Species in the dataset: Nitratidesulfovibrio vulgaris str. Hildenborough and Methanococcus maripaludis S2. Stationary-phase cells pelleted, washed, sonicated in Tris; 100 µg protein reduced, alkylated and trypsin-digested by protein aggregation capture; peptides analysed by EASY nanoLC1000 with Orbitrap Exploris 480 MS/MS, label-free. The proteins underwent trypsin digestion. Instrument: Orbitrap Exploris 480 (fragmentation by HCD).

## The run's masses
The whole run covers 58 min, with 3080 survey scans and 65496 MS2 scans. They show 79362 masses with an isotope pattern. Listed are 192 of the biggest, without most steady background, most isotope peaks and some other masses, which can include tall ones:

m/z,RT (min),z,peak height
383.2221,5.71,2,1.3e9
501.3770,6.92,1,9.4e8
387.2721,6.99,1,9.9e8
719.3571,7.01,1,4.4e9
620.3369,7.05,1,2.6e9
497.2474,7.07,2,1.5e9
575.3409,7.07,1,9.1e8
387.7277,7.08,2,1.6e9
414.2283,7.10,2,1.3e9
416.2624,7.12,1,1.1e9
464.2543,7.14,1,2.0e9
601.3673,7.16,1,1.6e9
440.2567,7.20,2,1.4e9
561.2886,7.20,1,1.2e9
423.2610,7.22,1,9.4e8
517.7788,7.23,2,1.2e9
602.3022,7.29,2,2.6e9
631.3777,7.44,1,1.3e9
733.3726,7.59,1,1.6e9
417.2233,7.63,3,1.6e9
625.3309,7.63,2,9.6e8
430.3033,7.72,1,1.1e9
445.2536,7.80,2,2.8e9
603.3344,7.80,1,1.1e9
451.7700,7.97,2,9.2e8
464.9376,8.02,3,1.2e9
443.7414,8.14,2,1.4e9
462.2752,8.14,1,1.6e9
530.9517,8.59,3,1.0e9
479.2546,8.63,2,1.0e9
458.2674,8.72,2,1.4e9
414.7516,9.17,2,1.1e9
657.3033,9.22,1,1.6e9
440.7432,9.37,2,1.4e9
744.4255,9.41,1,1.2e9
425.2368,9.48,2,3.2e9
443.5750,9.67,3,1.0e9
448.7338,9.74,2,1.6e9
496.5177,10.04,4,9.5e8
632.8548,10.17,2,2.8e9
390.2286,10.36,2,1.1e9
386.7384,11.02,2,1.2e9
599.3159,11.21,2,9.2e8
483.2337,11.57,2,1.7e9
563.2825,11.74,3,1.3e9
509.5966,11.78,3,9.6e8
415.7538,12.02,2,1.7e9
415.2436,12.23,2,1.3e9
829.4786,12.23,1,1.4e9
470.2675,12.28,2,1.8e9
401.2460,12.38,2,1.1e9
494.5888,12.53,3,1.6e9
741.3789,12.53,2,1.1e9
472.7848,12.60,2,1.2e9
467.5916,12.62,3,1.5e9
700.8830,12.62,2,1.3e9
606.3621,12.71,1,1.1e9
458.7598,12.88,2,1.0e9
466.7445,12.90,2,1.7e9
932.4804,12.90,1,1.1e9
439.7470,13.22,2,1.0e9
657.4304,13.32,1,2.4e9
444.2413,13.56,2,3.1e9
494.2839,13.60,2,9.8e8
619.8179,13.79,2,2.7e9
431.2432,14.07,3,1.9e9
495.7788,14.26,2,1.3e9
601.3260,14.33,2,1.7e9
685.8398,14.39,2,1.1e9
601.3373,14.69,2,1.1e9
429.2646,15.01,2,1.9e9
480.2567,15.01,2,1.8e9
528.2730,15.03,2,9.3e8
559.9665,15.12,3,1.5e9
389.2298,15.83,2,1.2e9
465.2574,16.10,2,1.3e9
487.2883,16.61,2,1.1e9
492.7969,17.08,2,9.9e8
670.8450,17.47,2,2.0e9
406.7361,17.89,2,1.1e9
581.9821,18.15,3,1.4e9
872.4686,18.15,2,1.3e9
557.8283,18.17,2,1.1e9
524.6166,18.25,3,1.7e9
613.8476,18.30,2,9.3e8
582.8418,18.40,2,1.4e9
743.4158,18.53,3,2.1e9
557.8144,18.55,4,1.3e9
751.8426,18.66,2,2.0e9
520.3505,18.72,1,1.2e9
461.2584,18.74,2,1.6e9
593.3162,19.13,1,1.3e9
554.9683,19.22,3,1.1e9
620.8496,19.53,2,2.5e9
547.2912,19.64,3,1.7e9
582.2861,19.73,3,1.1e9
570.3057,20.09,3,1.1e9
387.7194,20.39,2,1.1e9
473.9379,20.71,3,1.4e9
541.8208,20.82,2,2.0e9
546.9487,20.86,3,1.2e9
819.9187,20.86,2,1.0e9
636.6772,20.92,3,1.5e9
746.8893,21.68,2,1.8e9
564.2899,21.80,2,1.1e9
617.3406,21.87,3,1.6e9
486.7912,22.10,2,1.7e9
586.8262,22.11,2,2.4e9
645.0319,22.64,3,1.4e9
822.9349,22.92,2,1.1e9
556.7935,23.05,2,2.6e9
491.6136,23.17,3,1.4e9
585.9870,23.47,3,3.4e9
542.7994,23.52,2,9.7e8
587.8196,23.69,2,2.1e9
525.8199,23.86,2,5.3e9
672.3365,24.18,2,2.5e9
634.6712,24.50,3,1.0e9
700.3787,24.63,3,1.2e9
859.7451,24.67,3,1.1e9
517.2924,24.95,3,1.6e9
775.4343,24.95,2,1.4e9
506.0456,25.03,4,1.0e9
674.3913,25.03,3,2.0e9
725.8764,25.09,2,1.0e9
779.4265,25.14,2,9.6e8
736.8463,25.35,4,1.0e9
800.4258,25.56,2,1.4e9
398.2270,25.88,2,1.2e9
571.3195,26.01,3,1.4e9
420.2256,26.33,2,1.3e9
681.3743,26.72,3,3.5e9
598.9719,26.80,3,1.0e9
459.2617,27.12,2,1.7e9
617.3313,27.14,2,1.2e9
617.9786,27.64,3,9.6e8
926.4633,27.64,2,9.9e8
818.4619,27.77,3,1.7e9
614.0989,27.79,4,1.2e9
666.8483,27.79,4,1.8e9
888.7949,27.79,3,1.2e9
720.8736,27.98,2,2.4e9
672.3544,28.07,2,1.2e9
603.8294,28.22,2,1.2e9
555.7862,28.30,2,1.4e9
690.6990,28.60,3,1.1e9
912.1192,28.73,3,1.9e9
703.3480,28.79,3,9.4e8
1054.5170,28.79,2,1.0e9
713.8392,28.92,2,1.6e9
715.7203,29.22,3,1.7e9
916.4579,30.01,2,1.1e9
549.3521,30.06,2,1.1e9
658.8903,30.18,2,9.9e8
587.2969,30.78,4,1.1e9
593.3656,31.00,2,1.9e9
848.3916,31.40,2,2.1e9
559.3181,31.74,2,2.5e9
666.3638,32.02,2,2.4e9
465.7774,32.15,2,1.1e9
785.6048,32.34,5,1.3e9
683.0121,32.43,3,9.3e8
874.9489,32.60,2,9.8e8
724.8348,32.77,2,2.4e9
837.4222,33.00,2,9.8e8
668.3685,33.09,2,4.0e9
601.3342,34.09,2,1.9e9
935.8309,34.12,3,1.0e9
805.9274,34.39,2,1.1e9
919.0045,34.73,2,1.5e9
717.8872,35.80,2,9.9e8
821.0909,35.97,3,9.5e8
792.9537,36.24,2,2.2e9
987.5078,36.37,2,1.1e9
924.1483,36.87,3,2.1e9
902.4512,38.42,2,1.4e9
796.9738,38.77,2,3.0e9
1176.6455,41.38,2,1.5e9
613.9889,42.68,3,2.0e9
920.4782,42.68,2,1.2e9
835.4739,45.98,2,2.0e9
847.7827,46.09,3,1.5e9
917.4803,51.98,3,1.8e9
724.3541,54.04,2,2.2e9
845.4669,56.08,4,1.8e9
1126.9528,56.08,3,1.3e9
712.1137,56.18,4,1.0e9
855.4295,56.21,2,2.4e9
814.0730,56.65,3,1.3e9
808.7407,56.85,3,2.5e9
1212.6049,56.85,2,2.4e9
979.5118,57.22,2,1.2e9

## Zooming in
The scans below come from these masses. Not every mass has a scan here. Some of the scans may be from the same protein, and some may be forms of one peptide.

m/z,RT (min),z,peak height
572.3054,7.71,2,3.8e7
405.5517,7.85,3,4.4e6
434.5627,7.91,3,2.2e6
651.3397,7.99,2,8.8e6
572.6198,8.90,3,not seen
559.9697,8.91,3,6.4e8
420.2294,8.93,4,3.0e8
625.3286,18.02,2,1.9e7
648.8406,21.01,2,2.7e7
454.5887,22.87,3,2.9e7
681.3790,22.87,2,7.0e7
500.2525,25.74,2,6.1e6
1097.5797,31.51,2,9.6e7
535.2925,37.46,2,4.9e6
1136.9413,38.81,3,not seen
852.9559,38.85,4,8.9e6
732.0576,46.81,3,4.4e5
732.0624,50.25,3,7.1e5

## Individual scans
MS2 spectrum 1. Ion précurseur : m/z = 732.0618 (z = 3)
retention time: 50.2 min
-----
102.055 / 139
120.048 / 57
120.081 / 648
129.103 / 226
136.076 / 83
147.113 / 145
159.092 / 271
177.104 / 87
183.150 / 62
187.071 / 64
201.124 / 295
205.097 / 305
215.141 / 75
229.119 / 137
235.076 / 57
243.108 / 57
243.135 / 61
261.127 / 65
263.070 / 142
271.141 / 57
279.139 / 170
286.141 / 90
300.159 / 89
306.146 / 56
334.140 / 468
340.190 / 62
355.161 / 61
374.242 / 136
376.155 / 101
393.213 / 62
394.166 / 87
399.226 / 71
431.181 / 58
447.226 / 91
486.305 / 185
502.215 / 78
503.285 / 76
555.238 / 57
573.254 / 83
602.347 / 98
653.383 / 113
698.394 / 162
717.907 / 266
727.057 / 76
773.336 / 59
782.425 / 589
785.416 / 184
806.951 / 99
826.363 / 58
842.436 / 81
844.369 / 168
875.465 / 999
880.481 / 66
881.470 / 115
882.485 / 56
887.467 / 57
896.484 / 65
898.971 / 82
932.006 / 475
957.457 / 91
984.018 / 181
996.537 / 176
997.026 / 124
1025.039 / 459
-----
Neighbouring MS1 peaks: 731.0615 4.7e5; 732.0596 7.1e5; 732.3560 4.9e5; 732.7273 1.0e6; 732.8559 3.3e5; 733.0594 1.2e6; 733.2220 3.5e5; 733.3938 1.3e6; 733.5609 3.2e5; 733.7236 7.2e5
Putative IDs:
- DIGLIIHMSAGTSISPDPNKK, tentative, 45%
- DIGLIIHMSAGTSLSPDPNKK, tentative, 45%
The I/L forms fit the peaks equally well.
Protein: 2-amino-3,7-dideoxy-D-threo-hept-6-ulosonate synthase (aroA', Q6LZE3)
Assigned peaks for the leading candidate:
* 129.10 = y1-H2O+
* 147.11 = y1+
* 201.12 = a2+
* 229.12 = b2+
* 286.14 = b3+
* 393.21 = y7++
* 399.23 = b4+
* 486.31 = y4+
* 785.42 = y7+
* 881.47 = y8-NH3+

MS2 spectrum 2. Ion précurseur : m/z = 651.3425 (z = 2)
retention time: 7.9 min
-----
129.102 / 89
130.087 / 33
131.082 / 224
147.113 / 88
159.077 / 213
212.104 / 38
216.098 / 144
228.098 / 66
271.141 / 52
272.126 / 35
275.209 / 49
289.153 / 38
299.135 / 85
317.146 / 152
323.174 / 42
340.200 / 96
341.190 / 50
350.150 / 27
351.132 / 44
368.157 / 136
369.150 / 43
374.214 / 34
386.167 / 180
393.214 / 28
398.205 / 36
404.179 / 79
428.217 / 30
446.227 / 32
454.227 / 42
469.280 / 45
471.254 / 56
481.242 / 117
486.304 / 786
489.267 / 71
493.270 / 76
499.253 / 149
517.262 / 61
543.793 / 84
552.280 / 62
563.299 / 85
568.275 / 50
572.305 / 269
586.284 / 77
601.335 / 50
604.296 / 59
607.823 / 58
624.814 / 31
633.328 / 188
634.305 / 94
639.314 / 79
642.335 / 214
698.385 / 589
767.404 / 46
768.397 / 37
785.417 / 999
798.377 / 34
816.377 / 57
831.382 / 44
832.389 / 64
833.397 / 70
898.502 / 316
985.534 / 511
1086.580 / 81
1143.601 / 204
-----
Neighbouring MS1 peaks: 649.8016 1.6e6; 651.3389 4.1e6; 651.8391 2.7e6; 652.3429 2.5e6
Putative IDs:
- SAGTSISPDPNKK, tentative, 50%
- SAGTSLSPDPNKK, tentative, 50%
The I/L forms fit the peaks equally well.
Protein: 2-amino-3,7-dideoxy-D-threo-hept-6-ulosonate synthase (aroA', Q6LZE3)
Assigned peaks for the leading candidate:
* 129.10 = y1-H2O+
* 130.09 = y1-NH3+
* 131.08 = a2+
* 147.11 = y1+
* 159.08 = b2+
* 212.10 = internal PN
* 216.10 = b3+
* 275.21 = y2+
* 289.15 = a4+
* 299.14 = b4-H2O+
* 317.15 = b4+
* 340.20 = internal PNK
* 386.17 = b5-H2O+
* 393.21 = y7++
* 404.18 = b5+
* 469.28 = y4-NH3+
* 486.30 = y4+
* 489.27 = a6+
* 493.27 = y9++
* 499.25 = b6-H2O+
* 517.26 = b6+
* 543.79 = y10++
* 552.28 = internal PDPNK
* 563.30 = y11-H2O++
* 572.31 = y11++
* 586.28 = b7-H2O+
* 601.34 = y5+
* 604.30 = b7+
* 607.82 = y12++
* 642.34 = precursor-H2O++
* 698.39 = y6+
* 767.40 = y7-H2O+
* 768.40 = y7-NH3+
* 785.42 = y7+
* 816.38 = b9+
* 898.50 = y8+
* 985.53 = y9+
* 1086.58 = y10+
* 1143.60 = y11+

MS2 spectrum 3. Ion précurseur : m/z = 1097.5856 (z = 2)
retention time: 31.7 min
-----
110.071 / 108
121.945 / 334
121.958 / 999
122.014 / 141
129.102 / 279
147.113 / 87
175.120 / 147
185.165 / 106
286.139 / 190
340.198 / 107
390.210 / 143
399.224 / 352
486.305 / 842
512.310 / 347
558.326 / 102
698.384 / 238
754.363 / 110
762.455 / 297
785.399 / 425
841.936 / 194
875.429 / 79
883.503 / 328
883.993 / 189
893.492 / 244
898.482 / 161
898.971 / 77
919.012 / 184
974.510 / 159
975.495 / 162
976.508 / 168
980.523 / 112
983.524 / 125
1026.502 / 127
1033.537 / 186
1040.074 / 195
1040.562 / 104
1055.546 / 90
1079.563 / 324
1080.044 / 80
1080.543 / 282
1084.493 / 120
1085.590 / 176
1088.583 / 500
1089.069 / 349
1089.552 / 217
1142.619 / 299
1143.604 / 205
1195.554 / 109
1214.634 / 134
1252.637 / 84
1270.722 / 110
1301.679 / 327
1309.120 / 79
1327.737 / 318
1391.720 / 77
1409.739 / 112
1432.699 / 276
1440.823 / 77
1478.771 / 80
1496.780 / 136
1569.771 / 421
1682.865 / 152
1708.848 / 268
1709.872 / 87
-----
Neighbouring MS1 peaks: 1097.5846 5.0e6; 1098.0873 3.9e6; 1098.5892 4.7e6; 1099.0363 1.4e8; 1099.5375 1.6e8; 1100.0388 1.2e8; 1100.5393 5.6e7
Putative IDs:
- DIGLIIHMSAGTSISPDPNKK, tentative, 50%
- DIGLIIHMSAGTSLSPDPNKK, tentative, 50%
The I/L forms fit the peaks equally well.
Protein: 2-amino-3,7-dideoxy-D-threo-hept-6-ulosonate synthase (aroA', Q6LZE3)
Assigned peaks for the leading candidate:
* 110.07 = imm H
* 129.10 = y1-H2O+
* 147.11 = y1+
* 286.14 = b3+
* 340.20 = internal PNK
* 399.22 = b4+
* 486.31 = y4+
* 512.31 = b5+
* 698.38 = y6+
* 762.46 = b7+
* 785.40 = y15++
* 841.94 = y16++
* 893.49 = b8+
* 898.48 = y8+
* 974.51 = y19-H2O++
* 980.52 = b9+
* 983.52 = y19++
* 1033.54 = b10-H2O+
* 1040.07 = y20++
* 1088.58 = precursor-H2O++
* 1089.07 = precursor-NH3++
* 1143.60 = y11+
* 1214.63 = y12+
* 1301.68 = y13+
* 1391.72 = b14-H2O+
* 1409.74 = b14+
* 1432.70 = y14+
* 1478.77 = b15-H2O+
* 1496.78 = b15+
* 1569.77 = y15+
* 1682.87 = y16+
* 1708.85 = b17+

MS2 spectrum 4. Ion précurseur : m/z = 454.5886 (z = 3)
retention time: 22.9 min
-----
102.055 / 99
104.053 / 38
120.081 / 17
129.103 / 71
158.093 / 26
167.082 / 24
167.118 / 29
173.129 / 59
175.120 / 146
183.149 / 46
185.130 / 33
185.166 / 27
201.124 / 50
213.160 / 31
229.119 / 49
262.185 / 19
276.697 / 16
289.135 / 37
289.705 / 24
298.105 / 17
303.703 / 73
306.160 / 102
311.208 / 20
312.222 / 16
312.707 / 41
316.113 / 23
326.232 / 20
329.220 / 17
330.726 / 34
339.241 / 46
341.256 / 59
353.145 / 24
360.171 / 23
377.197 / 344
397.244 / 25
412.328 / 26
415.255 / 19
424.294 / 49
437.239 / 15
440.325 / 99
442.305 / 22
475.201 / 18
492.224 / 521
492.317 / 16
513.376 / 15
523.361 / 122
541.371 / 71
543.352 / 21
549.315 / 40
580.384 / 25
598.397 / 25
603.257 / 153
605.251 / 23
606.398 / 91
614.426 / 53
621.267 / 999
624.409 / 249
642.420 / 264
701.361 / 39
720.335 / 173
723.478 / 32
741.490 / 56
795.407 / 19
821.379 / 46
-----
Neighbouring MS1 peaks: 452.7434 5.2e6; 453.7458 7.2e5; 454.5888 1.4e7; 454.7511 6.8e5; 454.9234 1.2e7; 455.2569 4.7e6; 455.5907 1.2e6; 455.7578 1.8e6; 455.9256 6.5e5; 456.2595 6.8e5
Putative IDs:
- KVIVTTVEDAMR, firm, 99%
Protein: 2-amino-3,7-dideoxy-D-threo-hept-6-ulosonate synthase (aroA', Q6LZE3)
Assigned peaks:
* 102.06 = imm E
* 104.05 = imm M
* 158.09 = y1-NH3+
* 173.13 = internal VT-CO
* 175.12 = y1+
* 185.17 = internal VI-CO
* 201.12 = internal VT
* 213.16 = internal VI
* 229.12 = internal VE
* 262.19 = b5-H2O++
* 289.14 = y2-NH3+
* 298.11 = internal EDA-H2O
* 306.16 = y2+
* 312.71 = b6-H2O++
* 316.11 = internal EDA
* 341.26 = b3+
* 360.17 = y3-NH3+
* 377.20 = y3+
* 412.33 = a4+
* 415.26 = internal IVTT
* 440.33 = b4+
* 475.20 = y4-NH3+
* 492.22 = y4+
* 513.38 = a5+
* 523.36 = b5-H2O+
* 541.37 = b5+
* 603.26 = y5-H2O+
* 614.43 = a6+
* 621.27 = y5+
* 624.41 = b6-H2O+
* 642.42 = b6+
* 720.34 = y6+
* 723.48 = b7-H2O+
* 741.49 = b7+
* 821.38 = y7+

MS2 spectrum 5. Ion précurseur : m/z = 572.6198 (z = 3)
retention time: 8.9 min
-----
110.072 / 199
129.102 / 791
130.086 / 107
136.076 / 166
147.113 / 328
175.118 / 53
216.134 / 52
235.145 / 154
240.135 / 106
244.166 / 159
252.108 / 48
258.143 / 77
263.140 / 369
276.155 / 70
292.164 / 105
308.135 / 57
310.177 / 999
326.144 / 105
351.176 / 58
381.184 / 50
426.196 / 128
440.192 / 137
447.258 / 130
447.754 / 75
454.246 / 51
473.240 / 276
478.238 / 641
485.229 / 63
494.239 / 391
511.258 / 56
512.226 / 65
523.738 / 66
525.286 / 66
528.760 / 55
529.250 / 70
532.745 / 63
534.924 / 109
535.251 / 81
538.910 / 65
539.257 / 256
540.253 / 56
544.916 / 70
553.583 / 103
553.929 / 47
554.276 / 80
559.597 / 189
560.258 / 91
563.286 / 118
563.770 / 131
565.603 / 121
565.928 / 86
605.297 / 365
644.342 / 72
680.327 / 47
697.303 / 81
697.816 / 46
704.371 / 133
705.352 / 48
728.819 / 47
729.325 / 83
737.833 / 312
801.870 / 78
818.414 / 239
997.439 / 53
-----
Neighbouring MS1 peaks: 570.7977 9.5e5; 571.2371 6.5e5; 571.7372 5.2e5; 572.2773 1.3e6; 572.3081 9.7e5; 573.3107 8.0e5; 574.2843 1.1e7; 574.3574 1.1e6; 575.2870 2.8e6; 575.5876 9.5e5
Putative IDs: no peptide assigned

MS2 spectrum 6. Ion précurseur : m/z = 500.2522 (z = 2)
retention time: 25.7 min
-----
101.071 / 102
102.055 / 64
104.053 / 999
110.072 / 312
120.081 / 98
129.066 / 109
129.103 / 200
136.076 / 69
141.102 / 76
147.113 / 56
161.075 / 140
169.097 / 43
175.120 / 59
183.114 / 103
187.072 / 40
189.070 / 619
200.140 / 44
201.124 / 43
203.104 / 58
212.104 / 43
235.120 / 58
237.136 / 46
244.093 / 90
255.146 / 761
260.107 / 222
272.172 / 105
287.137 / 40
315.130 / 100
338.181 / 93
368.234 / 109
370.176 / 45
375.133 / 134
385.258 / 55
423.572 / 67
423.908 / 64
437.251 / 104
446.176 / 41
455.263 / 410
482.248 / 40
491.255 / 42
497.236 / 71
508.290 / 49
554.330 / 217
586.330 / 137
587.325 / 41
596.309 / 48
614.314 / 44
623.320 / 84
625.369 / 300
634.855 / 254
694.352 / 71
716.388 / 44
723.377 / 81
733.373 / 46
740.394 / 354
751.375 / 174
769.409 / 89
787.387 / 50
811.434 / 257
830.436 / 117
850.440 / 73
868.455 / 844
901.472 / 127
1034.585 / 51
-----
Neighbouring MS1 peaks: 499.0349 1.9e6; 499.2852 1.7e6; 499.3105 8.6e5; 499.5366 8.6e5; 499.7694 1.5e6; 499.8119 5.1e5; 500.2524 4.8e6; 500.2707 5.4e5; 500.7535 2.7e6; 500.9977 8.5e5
Putative IDs:
- MGADAVSLHV, firm, 99%
Protein: 2-amino-3,7-dideoxy-D-threo-hept-6-ulosonate synthase (aroA', Q6LZE3)
Assigned peaks:
* 101.07 = internal GA-CO
* 104.05 = imm M
* 110.07 = imm H
* 129.07 = internal GA
* 161.08 = a2+
* 183.11 = internal SL-H2O
* 187.07 = internal AD
* 189.07 = b2+
* 201.12 = internal SL
* 237.14 = y2-H2O+
* 244.09 = internal GAD
* 255.15 = y2+
* 260.11 = b3+
* 315.13 = internal GADA
* 338.18 = internal SLH
* 368.23 = y3+
* 375.13 = b4+
* 437.25 = y4-H2O+
* 446.18 = b5+
* 455.26 = y4+
* 554.33 = y5+
* 625.37 = y6+
* 740.39 = y7+
* 811.43 = y8+
* 850.44 = y9-H2O+
* 868.46 = y9+

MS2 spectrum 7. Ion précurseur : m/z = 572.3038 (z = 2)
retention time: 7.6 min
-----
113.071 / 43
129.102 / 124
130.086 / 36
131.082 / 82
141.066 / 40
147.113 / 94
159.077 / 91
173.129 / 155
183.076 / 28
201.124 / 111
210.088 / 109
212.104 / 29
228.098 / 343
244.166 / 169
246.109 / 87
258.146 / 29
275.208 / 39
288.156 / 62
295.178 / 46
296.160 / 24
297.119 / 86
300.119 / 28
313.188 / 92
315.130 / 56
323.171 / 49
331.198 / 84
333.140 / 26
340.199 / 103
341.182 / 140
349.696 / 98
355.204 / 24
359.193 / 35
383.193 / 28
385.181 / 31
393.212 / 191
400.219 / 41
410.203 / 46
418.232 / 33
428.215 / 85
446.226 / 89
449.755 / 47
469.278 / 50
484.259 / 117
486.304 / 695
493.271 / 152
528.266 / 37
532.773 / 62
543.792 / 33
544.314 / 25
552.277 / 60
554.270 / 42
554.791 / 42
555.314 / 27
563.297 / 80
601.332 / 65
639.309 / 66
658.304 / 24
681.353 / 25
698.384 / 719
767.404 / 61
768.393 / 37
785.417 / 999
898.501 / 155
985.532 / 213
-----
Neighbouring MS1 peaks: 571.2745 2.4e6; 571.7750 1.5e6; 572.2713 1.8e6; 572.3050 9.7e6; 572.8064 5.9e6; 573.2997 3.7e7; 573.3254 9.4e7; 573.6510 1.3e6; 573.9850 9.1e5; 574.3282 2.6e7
Putative IDs:
- GTSISPDPNKK, tentative, 50%
- GTSLSPDPNKK, tentative, 50%
The I/L forms fit the peaks equally well.
Protein: 2-amino-3,7-dideoxy-D-threo-hept-6-ulosonate synthase (aroA', Q6LZE3)
Assigned peaks for the leading candidate:
* 129.10 = y1-H2O+
* 130.09 = y1-NH3+
* 131.08 = a2+
* 141.07 = b2-H2O+
* 147.11 = y1+
* 159.08 = b2+
* 173.13 = internal SI-CO
* 201.12 = internal SI
* 212.10 = internal PN
* 228.10 = b3-H2O+
* 246.11 = b3+
* 275.21 = y2+
* 288.16 = internal SIS
* 300.12 = internal SPD
* 331.20 = a4+
* 340.20 = internal PNK
* 341.18 = b4-H2O+
* 349.70 = y6++
* 359.19 = b4+
* 393.21 = y7++
* 418.23 = a5+
* 428.22 = b5-H2O+
* 446.23 = b5+
* 449.76 = y8++
* 469.28 = y4-NH3+
* 484.26 = y9-H2O++
* 486.30 = y4+
* 493.27 = y9++
* 543.79 = y10++
* 552.28 = internal PDPNK
* 563.30 = precursor-H2O++
* 601.33 = y5+
* 658.30 = b7+
* 681.35 = y6-NH3+
* 698.38 = y6+
* 767.40 = y7-H2O+
* 768.39 = y7-NH3+
* 785.42 = y7+
* 898.50 = y8+
* 985.53 = y9+

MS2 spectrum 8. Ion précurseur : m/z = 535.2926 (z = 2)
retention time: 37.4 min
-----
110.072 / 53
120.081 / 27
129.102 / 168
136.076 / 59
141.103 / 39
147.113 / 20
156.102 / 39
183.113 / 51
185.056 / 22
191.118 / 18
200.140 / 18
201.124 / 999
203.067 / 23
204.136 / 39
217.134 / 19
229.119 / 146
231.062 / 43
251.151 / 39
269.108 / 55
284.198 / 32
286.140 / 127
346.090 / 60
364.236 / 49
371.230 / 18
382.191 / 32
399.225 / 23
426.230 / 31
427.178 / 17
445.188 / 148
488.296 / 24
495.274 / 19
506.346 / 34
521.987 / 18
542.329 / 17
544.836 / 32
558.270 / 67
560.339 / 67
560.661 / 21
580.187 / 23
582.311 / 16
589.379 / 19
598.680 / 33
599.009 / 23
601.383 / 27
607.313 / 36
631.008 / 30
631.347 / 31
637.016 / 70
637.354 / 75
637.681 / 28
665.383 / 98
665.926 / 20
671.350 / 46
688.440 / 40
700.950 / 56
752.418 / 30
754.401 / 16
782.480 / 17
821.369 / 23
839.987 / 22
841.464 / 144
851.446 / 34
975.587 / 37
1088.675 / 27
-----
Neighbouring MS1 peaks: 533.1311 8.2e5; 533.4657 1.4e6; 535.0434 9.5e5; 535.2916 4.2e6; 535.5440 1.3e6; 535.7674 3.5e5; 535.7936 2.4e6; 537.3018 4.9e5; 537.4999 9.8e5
Putative IDs:
- DIGLIIHMSA, firm, 99%
Protein: 2-amino-3,7-dideoxy-D-threo-hept-6-ulosonate synthase (aroA', Q6LZE3)
Assigned peaks:
* 110.07 = imm H
* 201.12 = a2+
* 229.12 = b2+
* 251.15 = internal IH
* 269.11 = internal HM
* 284.20 = internal IGL
* 286.14 = b3+
* 364.24 = internal IIH
* 371.23 = a4+
* 382.19 = internal IHM
* 399.23 = b4+
* 427.18 = y4-H2O+
* 445.19 = y4+
* 495.27 = internal IIHM
* 558.27 = y5+
* 671.35 = y6+
* 841.46 = y8+

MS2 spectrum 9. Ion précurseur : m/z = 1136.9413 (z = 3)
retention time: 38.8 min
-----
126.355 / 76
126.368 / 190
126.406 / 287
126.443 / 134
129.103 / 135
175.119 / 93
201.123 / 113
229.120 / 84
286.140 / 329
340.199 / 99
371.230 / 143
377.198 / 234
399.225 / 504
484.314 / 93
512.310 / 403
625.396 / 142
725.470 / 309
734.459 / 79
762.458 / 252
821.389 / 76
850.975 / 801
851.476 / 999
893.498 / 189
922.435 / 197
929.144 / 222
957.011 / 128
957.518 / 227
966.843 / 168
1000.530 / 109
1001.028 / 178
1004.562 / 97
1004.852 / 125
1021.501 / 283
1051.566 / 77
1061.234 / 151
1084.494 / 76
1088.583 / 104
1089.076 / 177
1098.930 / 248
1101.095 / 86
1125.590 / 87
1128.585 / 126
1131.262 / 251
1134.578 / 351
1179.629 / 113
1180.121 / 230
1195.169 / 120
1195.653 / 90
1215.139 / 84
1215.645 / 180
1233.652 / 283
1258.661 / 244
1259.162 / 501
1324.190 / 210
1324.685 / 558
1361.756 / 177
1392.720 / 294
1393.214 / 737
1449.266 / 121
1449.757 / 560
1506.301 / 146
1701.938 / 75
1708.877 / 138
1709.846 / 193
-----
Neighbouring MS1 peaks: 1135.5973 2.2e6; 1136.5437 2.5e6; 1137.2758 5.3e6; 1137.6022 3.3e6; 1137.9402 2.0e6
Putative IDs:
- DIGLIIHMSAGTSISPDPNKKVIVTTVEDAMR, tentative, 50%
- DIGLIIHMSAGTSLSPDPNKKVIVTTVEDAMR, tentative, 50%
The I/L forms fit the peaks equally well.
Protein: 2-amino-3,7-dideoxy-D-threo-hept-6-ulosonate synthase (aroA', Q6LZE3)
Assigned peaks for the leading candidate:
* 175.12 = y1+
* 201.12 = a2+
* 229.12 = b2+
* 286.14 = b3+
* 340.20 = internal PNK
* 371.23 = a4+
* 377.20 = y3+
* 399.23 = b4+
* 484.31 = a5+
* 512.31 = b5+
* 625.40 = b6+
* 734.46 = a7+
* 762.46 = b7+
* 821.39 = y7+
* 850.98 = y15++
* 851.48 = y15++ iso1
* 893.50 = b8+
* 922.44 = y8+
* 957.01 = y17++
* 957.52 = y17++ iso1
* 1000.53 = y18++
* 1001.03 = y18++ iso1
* 1021.50 = y9+
* 1051.57 = b10+
* 1088.58 = b21++
* 1089.08 = b21++ iso1
* 1131.26 = precursor-NH3+++
* 1134.58 = y10+
* 1179.63 = y22++
* 1180.12 = y22++ iso1
* 1215.14 = y23++
* 1215.65 = y11-H2O+
* 1233.65 = y11+
* 1258.66 = y24++
* 1259.16 = y24++ iso1
* 1324.19 = y25++
* 1324.69 = y25++ iso1
* 1361.76 = y12+
* 1392.72 = y26++
* 1393.21 = y26++ iso1
* 1449.27 = y27++
* 1708.88 = b17+

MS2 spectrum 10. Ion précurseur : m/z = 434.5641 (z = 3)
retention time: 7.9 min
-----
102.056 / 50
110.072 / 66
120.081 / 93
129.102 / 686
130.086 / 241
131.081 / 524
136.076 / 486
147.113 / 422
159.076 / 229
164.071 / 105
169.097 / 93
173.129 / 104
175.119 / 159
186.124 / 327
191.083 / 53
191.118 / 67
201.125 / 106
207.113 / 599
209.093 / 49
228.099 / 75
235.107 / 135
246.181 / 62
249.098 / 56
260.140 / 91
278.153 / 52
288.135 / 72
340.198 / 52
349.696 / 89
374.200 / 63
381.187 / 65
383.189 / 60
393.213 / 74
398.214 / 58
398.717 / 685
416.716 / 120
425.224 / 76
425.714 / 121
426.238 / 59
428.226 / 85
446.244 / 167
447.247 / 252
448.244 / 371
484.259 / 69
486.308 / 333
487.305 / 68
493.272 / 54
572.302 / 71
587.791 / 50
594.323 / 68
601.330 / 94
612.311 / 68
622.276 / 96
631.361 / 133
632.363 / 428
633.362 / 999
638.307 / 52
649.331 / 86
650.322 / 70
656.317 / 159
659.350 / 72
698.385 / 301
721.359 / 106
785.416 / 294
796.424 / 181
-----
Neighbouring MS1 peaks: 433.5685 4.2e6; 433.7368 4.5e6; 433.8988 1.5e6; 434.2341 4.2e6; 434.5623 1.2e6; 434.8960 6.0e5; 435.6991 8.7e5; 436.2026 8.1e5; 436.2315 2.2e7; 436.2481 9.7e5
Putative IDs:
- SAGTSISPDPNKK, tentative, 50%
- SAGTSLSPDPNKK, tentative, 50%
The I/L forms fit the peaks equally well.
Protein: 2-amino-3,7-dideoxy-D-threo-hept-6-ulosonate synthase (aroA', Q6LZE3)
Assigned peaks for the leading candidate:
* 129.10 = y1-H2O+
* 130.09 = y1-NH3+
* 131.08 = a2+
* 147.11 = y1+
* 159.08 = b2+
* 340.20 = internal PNK
* 349.70 = y6++
* 393.21 = y7++
* 484.26 = y9-H2O++
* 486.31 = y4+
* 493.27 = y9++
* 572.30 = y11++
* 601.33 = y5+
* 698.39 = y6+
* 785.42 = y7+

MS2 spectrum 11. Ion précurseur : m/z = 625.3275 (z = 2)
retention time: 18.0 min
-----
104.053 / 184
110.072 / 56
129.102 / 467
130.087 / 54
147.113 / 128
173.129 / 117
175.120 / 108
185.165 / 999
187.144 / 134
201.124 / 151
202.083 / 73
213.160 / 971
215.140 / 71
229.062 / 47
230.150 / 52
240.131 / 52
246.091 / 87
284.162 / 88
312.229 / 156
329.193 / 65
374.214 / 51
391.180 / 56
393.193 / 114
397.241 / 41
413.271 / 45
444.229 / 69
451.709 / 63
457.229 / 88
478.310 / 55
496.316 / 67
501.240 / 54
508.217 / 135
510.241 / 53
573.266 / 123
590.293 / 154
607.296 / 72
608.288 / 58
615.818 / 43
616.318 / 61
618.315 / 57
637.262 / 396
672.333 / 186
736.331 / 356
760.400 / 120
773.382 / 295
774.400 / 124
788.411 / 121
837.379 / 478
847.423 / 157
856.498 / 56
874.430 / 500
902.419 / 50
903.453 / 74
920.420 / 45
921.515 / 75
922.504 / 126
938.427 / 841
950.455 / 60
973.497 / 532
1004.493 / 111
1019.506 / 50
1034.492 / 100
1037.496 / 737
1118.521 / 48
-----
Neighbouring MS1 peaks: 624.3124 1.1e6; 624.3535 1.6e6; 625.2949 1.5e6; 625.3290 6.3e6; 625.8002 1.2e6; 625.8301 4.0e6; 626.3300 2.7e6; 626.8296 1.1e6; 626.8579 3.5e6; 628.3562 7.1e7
Putative IDs:
- VIVTTVEDAM(+15.99)R, firm, 99%
Protein: 2-amino-3,7-dideoxy-D-threo-hept-6-ulosonate synthase (aroA', Q6LZE3)
Assigned peaks:
* 104.05 = imm M
* 173.13 = internal VT-CO
* 175.12 = y1+
* 185.17 = a2+
* 201.12 = internal VT
* 213.16 = b2+
* 312.23 = b3+
* 329.19 = y3-CH4SO+
* 393.19 = y3+
* 496.32 = b5-H2O+
* 508.22 = y4+
* 510.24 = y9-H2O++
* 573.27 = y5-CH4SO+
* 616.32 = precursor-H2O++
* 637.26 = y5+
* 672.33 = y6-CH4SO+
* 736.33 = y6+
* 773.38 = y7-CH4SO+
* 837.38 = y7+
* 874.43 = y8-CH4SO+
* 920.42 = y8-H2O+
* 938.43 = y8+
* 973.50 = y9-CH4SO+
* 1037.50 = y9+

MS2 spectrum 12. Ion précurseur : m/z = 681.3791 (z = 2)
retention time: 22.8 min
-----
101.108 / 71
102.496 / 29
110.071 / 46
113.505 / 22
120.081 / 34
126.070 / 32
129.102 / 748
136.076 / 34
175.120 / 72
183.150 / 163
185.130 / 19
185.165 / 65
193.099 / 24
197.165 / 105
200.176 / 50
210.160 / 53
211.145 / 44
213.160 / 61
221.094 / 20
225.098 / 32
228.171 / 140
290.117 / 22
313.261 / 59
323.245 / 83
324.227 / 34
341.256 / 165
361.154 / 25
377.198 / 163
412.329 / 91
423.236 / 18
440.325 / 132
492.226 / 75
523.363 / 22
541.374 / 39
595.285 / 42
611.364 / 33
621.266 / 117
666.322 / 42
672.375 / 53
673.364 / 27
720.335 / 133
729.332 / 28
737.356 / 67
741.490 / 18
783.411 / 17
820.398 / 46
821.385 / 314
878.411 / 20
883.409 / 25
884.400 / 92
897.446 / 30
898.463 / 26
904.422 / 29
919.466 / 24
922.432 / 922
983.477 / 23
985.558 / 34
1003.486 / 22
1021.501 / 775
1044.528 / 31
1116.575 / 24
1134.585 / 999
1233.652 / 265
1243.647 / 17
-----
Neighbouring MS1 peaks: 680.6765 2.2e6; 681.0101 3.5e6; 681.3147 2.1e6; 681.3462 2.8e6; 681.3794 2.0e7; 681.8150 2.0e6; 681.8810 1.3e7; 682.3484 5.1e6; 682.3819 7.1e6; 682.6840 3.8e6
The same neutral mass as scan 4, in a different charge state and at about the same time. Shared peaks include that scan's b5+, b7+, y1+, y3+, y4+, y5+, y6+ and y7+.
Putative IDs:
- KVIVTTVEDAMR, firm, 99%
Protein: 2-amino-3,7-dideoxy-D-threo-hept-6-ulosonate synthase (aroA', Q6LZE3)
Assigned peaks:
* 101.11 = a1+
* 175.12 = y1+
* 185.17 = internal VI-CO
* 200.18 = a2+
* 210.16 = b2-H2O+
* 211.15 = b2-NH3+
* 213.16 = internal VI
* 228.17 = b2+
* 313.26 = a3+
* 323.25 = b3-H2O+
* 324.23 = b3-NH3+
* 341.26 = b3+
* 377.20 = y3+
* 412.33 = a4+
* 440.33 = b4+
* 492.23 = y4+
* 523.36 = b5-H2O+
* 541.37 = b5+
* 621.27 = y5+
* 672.38 = precursor-H2O++
* 720.34 = y6+
* 741.49 = b7+
* 821.39 = y7+
* 904.42 = y8-H2O+
* 922.43 = y8+
* 985.56 = b9+
* 1003.49 = y9-H2O+
* 1021.50 = y9+
* 1116.58 = y10-H2O+
* 1134.59 = y10+
* 1233.65 = y11+

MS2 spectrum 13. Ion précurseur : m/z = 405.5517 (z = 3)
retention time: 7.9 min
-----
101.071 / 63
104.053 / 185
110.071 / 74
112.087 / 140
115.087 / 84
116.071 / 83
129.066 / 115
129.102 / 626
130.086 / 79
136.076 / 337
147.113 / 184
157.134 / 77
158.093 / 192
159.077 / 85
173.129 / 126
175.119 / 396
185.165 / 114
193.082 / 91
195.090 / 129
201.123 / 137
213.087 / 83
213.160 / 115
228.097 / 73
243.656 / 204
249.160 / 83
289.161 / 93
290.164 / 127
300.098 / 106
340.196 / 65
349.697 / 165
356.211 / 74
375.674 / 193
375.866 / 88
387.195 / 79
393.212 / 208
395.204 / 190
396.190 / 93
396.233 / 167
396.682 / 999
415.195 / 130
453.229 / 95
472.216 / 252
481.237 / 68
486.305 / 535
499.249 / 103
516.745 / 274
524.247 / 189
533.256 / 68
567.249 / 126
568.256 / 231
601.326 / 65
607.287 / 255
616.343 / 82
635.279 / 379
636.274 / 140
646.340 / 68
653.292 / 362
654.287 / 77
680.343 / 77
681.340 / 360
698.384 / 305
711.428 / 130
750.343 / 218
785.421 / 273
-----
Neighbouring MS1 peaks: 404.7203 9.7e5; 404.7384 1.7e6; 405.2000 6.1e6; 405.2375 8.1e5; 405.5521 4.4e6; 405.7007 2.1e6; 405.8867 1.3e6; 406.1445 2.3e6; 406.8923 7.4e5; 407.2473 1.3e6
Putative IDs:
- AGTSISPDPNKK, tentative, 50%
- AGTSLSPDPNKK, tentative, 50%
The I/L forms fit the peaks equally well.
Protein: 2-amino-3,7-dideoxy-D-threo-hept-6-ulosonate synthase (aroA', Q6LZE3)
Assigned peaks for the leading candidate:
* 101.07 = a2+
* 129.07 = b2+
* 129.10 = y1-H2O+
* 130.09 = y1-NH3+
* 147.11 = y1+
* 243.66 = y4++
* 340.20 = internal PNK
* 349.70 = y6++
* 393.21 = y7++
* 486.31 = y4+
* 499.25 = b6-H2O+
* 601.33 = y5+
* 698.38 = y6+
* 785.42 = y7+

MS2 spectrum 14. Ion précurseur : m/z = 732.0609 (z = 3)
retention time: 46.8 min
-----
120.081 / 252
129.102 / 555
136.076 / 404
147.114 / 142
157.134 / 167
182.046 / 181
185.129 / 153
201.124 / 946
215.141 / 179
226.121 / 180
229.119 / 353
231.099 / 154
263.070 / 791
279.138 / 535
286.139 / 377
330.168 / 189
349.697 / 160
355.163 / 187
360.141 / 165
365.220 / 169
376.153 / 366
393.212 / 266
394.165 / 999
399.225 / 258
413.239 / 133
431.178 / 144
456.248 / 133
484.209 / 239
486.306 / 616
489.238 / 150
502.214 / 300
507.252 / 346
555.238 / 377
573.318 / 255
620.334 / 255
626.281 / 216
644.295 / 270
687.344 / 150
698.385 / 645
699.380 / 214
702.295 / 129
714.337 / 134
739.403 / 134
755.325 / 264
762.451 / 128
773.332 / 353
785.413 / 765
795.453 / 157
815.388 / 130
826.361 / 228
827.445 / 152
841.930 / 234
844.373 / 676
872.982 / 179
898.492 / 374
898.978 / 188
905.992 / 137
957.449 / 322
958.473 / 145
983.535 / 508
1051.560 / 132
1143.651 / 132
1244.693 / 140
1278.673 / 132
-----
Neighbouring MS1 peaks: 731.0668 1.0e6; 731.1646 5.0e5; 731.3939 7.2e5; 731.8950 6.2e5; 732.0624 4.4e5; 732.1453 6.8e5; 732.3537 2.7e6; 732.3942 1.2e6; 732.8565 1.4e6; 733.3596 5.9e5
Putative IDs:
- DIGLIIHMSAGTSISPDPNKK, tentative, 50%
- DIGLIIHMSAGTSLSPDPNKK, tentative, 50%
The I/L forms fit the peaks equally well.
Protein: 2-amino-3,7-dideoxy-D-threo-hept-6-ulosonate synthase (aroA', Q6LZE3)
Assigned peaks for the leading candidate:
* 129.10 = y1-H2O+
* 147.11 = y1+
* 201.12 = a2+
* 229.12 = b2+
* 286.14 = b3+
* 349.70 = y6++
* 393.21 = y7++
* 399.23 = b4+
* 486.31 = y4+
* 698.39 = y6+
* 762.45 = b7+
* 785.41 = y7+
* 841.93 = y16++
* 898.49 = y8+
* 983.54 = y19++
* 1051.56 = b10+
* 1278.67 = b13-H2O+
Further peaks fit a co-eluting peptide: AATEEAAEALIDM(+15.99)L (2+), giving y2+ 279.14, y3+ 394.17, b5+ 502.21, y4+ 507.25, y5+ 620.33, b7+ 644.30, b8+ 773.33, b9+ 844.37, b10+ 957.45

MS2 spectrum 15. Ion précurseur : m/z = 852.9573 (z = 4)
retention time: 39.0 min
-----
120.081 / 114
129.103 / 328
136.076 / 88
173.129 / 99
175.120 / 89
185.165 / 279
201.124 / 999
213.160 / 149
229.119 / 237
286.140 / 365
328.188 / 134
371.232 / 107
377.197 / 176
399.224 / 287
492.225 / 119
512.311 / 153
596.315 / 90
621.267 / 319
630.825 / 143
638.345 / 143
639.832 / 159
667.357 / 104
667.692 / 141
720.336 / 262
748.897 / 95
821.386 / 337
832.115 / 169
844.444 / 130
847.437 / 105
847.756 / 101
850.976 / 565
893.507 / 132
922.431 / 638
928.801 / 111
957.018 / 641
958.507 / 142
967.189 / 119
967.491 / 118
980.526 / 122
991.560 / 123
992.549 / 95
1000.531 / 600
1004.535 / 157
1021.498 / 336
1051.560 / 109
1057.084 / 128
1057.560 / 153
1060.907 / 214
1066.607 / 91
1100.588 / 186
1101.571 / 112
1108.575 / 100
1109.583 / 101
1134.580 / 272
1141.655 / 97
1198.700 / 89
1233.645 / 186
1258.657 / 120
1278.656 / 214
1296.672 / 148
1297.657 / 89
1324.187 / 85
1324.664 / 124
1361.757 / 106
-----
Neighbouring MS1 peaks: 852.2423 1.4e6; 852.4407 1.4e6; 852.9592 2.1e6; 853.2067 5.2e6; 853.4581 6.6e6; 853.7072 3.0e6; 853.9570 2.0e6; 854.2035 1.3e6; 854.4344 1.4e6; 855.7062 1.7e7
Putative IDs:
- DIGLIIHMSAGTSISPDPNKKVIVTTVEDAMR, tentative, 50%
- DIGLIIHMSAGTSLSPDPNKKVIVTTVEDAMR, tentative, 50%
The I/L forms fit the peaks equally well.
Protein: 2-amino-3,7-dideoxy-D-threo-hept-6-ulosonate synthase (aroA', Q6LZE3)
Assigned peaks for the leading candidate:
* 175.12 = y1+
* 185.17 = internal VI-CO
* 201.12 = a2+
* 213.16 = internal VI
* 229.12 = b2+
* 286.14 = b3+
* 371.23 = a4+
* 377.20 = y3+
* 399.22 = b4+
* 492.23 = y4+
* 512.31 = b5+
* 596.32 = b12-H2O++
* 621.27 = y5+
* 638.35 = y17+++
* 639.83 = b13-H2O++
* 667.36 = y18+++
* 667.69 = y18+++ iso1
* 720.34 = y6+
* 748.90 = b15++
* 821.39 = y7+
* 850.98 = y15++
* 893.51 = b8+
* 922.43 = y8+
* 928.80 = y26+++
* 957.02 = y17++
* 980.53 = b9+
* 1000.53 = y18++
* 1021.50 = y9+
* 1051.56 = b10+
* 1057.08 = y19++
* 1060.91 = y30+++
* 1100.59 = y20++
* 1108.58 = b11+
* 1109.58 = b11+ iso1
* 1134.58 = y10+
* 1233.65 = y11+
* 1258.66 = y24++
* 1278.66 = b13-H2O+
* 1296.67 = b13+
* 1324.19 = y25++
* 1361.76 = y12+

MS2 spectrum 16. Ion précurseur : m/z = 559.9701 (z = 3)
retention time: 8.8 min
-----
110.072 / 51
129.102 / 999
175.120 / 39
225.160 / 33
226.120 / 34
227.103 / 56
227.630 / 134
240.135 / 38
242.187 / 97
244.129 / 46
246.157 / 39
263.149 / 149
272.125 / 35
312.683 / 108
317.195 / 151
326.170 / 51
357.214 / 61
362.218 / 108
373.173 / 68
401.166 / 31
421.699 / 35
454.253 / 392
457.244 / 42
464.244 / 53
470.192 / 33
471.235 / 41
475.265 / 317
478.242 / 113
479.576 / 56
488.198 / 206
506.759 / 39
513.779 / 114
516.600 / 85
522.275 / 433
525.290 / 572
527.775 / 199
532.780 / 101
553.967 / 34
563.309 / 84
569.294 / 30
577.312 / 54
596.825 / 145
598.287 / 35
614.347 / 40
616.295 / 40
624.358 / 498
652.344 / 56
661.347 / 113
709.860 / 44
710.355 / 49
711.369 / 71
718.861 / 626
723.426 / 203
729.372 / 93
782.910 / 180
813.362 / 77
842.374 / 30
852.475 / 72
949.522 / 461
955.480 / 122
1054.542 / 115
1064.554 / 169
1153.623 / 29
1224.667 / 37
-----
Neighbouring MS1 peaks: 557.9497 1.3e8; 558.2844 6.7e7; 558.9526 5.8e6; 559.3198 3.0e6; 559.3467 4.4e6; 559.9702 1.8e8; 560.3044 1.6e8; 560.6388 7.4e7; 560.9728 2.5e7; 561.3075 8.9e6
Putative IDs:
- IKDEKDPEVVAHAAR, firm, 99%
Protein: 2-amino-3,7-dideoxy-D-threo-hept-6-ulosonate synthase (aroA', Q6LZE3)
Assigned peaks:
* 110.07 = imm H
* 175.12 = y1+
* 225.16 = b2-NH3+
* 227.10 = internal PE
* 227.63 = y4++
* 242.19 = b2+
* 244.13 = internal KD
* 246.16 = y2+
* 263.15 = y5++
* 312.68 = y6++
* 317.20 = y3+
* 326.17 = internal PEV
* 357.21 = b3+
* 362.22 = y7++
* 373.17 = internal KDE
* 454.25 = y4+
* 475.27 = y9++
* 478.24 = b8++
* 479.58 = y13+++
* 488.20 = internal DEKD
* 522.28 = y14+++
* 525.29 = y5+
* 527.78 = b9++
* 532.78 = y10++
* 553.97 = precursor-H2O+++
* 577.31 = b10++
* 596.83 = y11++
* 614.35 = b5+
* 624.36 = y6+
* 652.34 = y12-H2O++
* 661.35 = y12++
* 709.86 = y13-H2O++
* 710.36 = y13-NH3++
* 711.37 = b6-H2O+
* 718.86 = y13++
* 723.43 = y7+
* 729.37 = b6+
* 782.91 = y14++
* 852.48 = y8+
* 949.52 = y9+
* 955.48 = b8+
* 1054.54 = b9+
* 1064.55 = y10+
* 1153.62 = b10+

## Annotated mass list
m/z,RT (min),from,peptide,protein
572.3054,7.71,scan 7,GTSISPDPNKK (I or L uncertain),aroA'
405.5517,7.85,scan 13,AGTSISPDPNKK (I or L uncertain),aroA'
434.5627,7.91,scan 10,SAGTSISPDPNKK (I or L uncertain),aroA'
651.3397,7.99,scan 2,SAGTSISPDPNKK (I or L uncertain),aroA'
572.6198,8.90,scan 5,unassigned,-
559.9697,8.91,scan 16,IKDEKDPEVVAHAAR,aroA'
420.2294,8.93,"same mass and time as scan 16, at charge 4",IKDEKDPEVVAHAAR,aroA'
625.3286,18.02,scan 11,VIVTTVEDAM(+15.99)R,aroA'
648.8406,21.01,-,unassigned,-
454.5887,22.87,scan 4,KVIVTTVEDAMR,aroA'
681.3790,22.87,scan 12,KVIVTTVEDAMR,aroA'
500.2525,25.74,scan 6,MGADAVSLHV,aroA'
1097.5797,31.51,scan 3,DIGLIIHMSAGTSISPDPNKK (I or L uncertain),aroA'
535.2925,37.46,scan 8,DIGLIIHMSA,aroA'
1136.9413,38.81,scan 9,DIGLIIHMSAGTSISPDPNKKVIVTTVEDAMR (I or L uncertain),aroA'
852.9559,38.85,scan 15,DIGLIIHMSAGTSISPDPNKKVIVTTVEDAMR (I or L uncertain),aroA'
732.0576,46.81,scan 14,DIGLIIHMSAGTSISPDPNKK (I or L uncertain),aroA'
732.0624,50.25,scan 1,DIGLIIHMSAGTSISPDPNKK (I or L uncertain),aroA'

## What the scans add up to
- Scans 1, 2, 3, 4, 6, 7, 8, 9, 10, 11, 12, 13, 14, 15 and 16: 10 peptides of 2-amino-3,7-dideoxy-D-threo-hept-6-ulosonate synthase (aroA', Q6LZE3). These scans cover residues 79-120 and 159-173 of its 272 residues.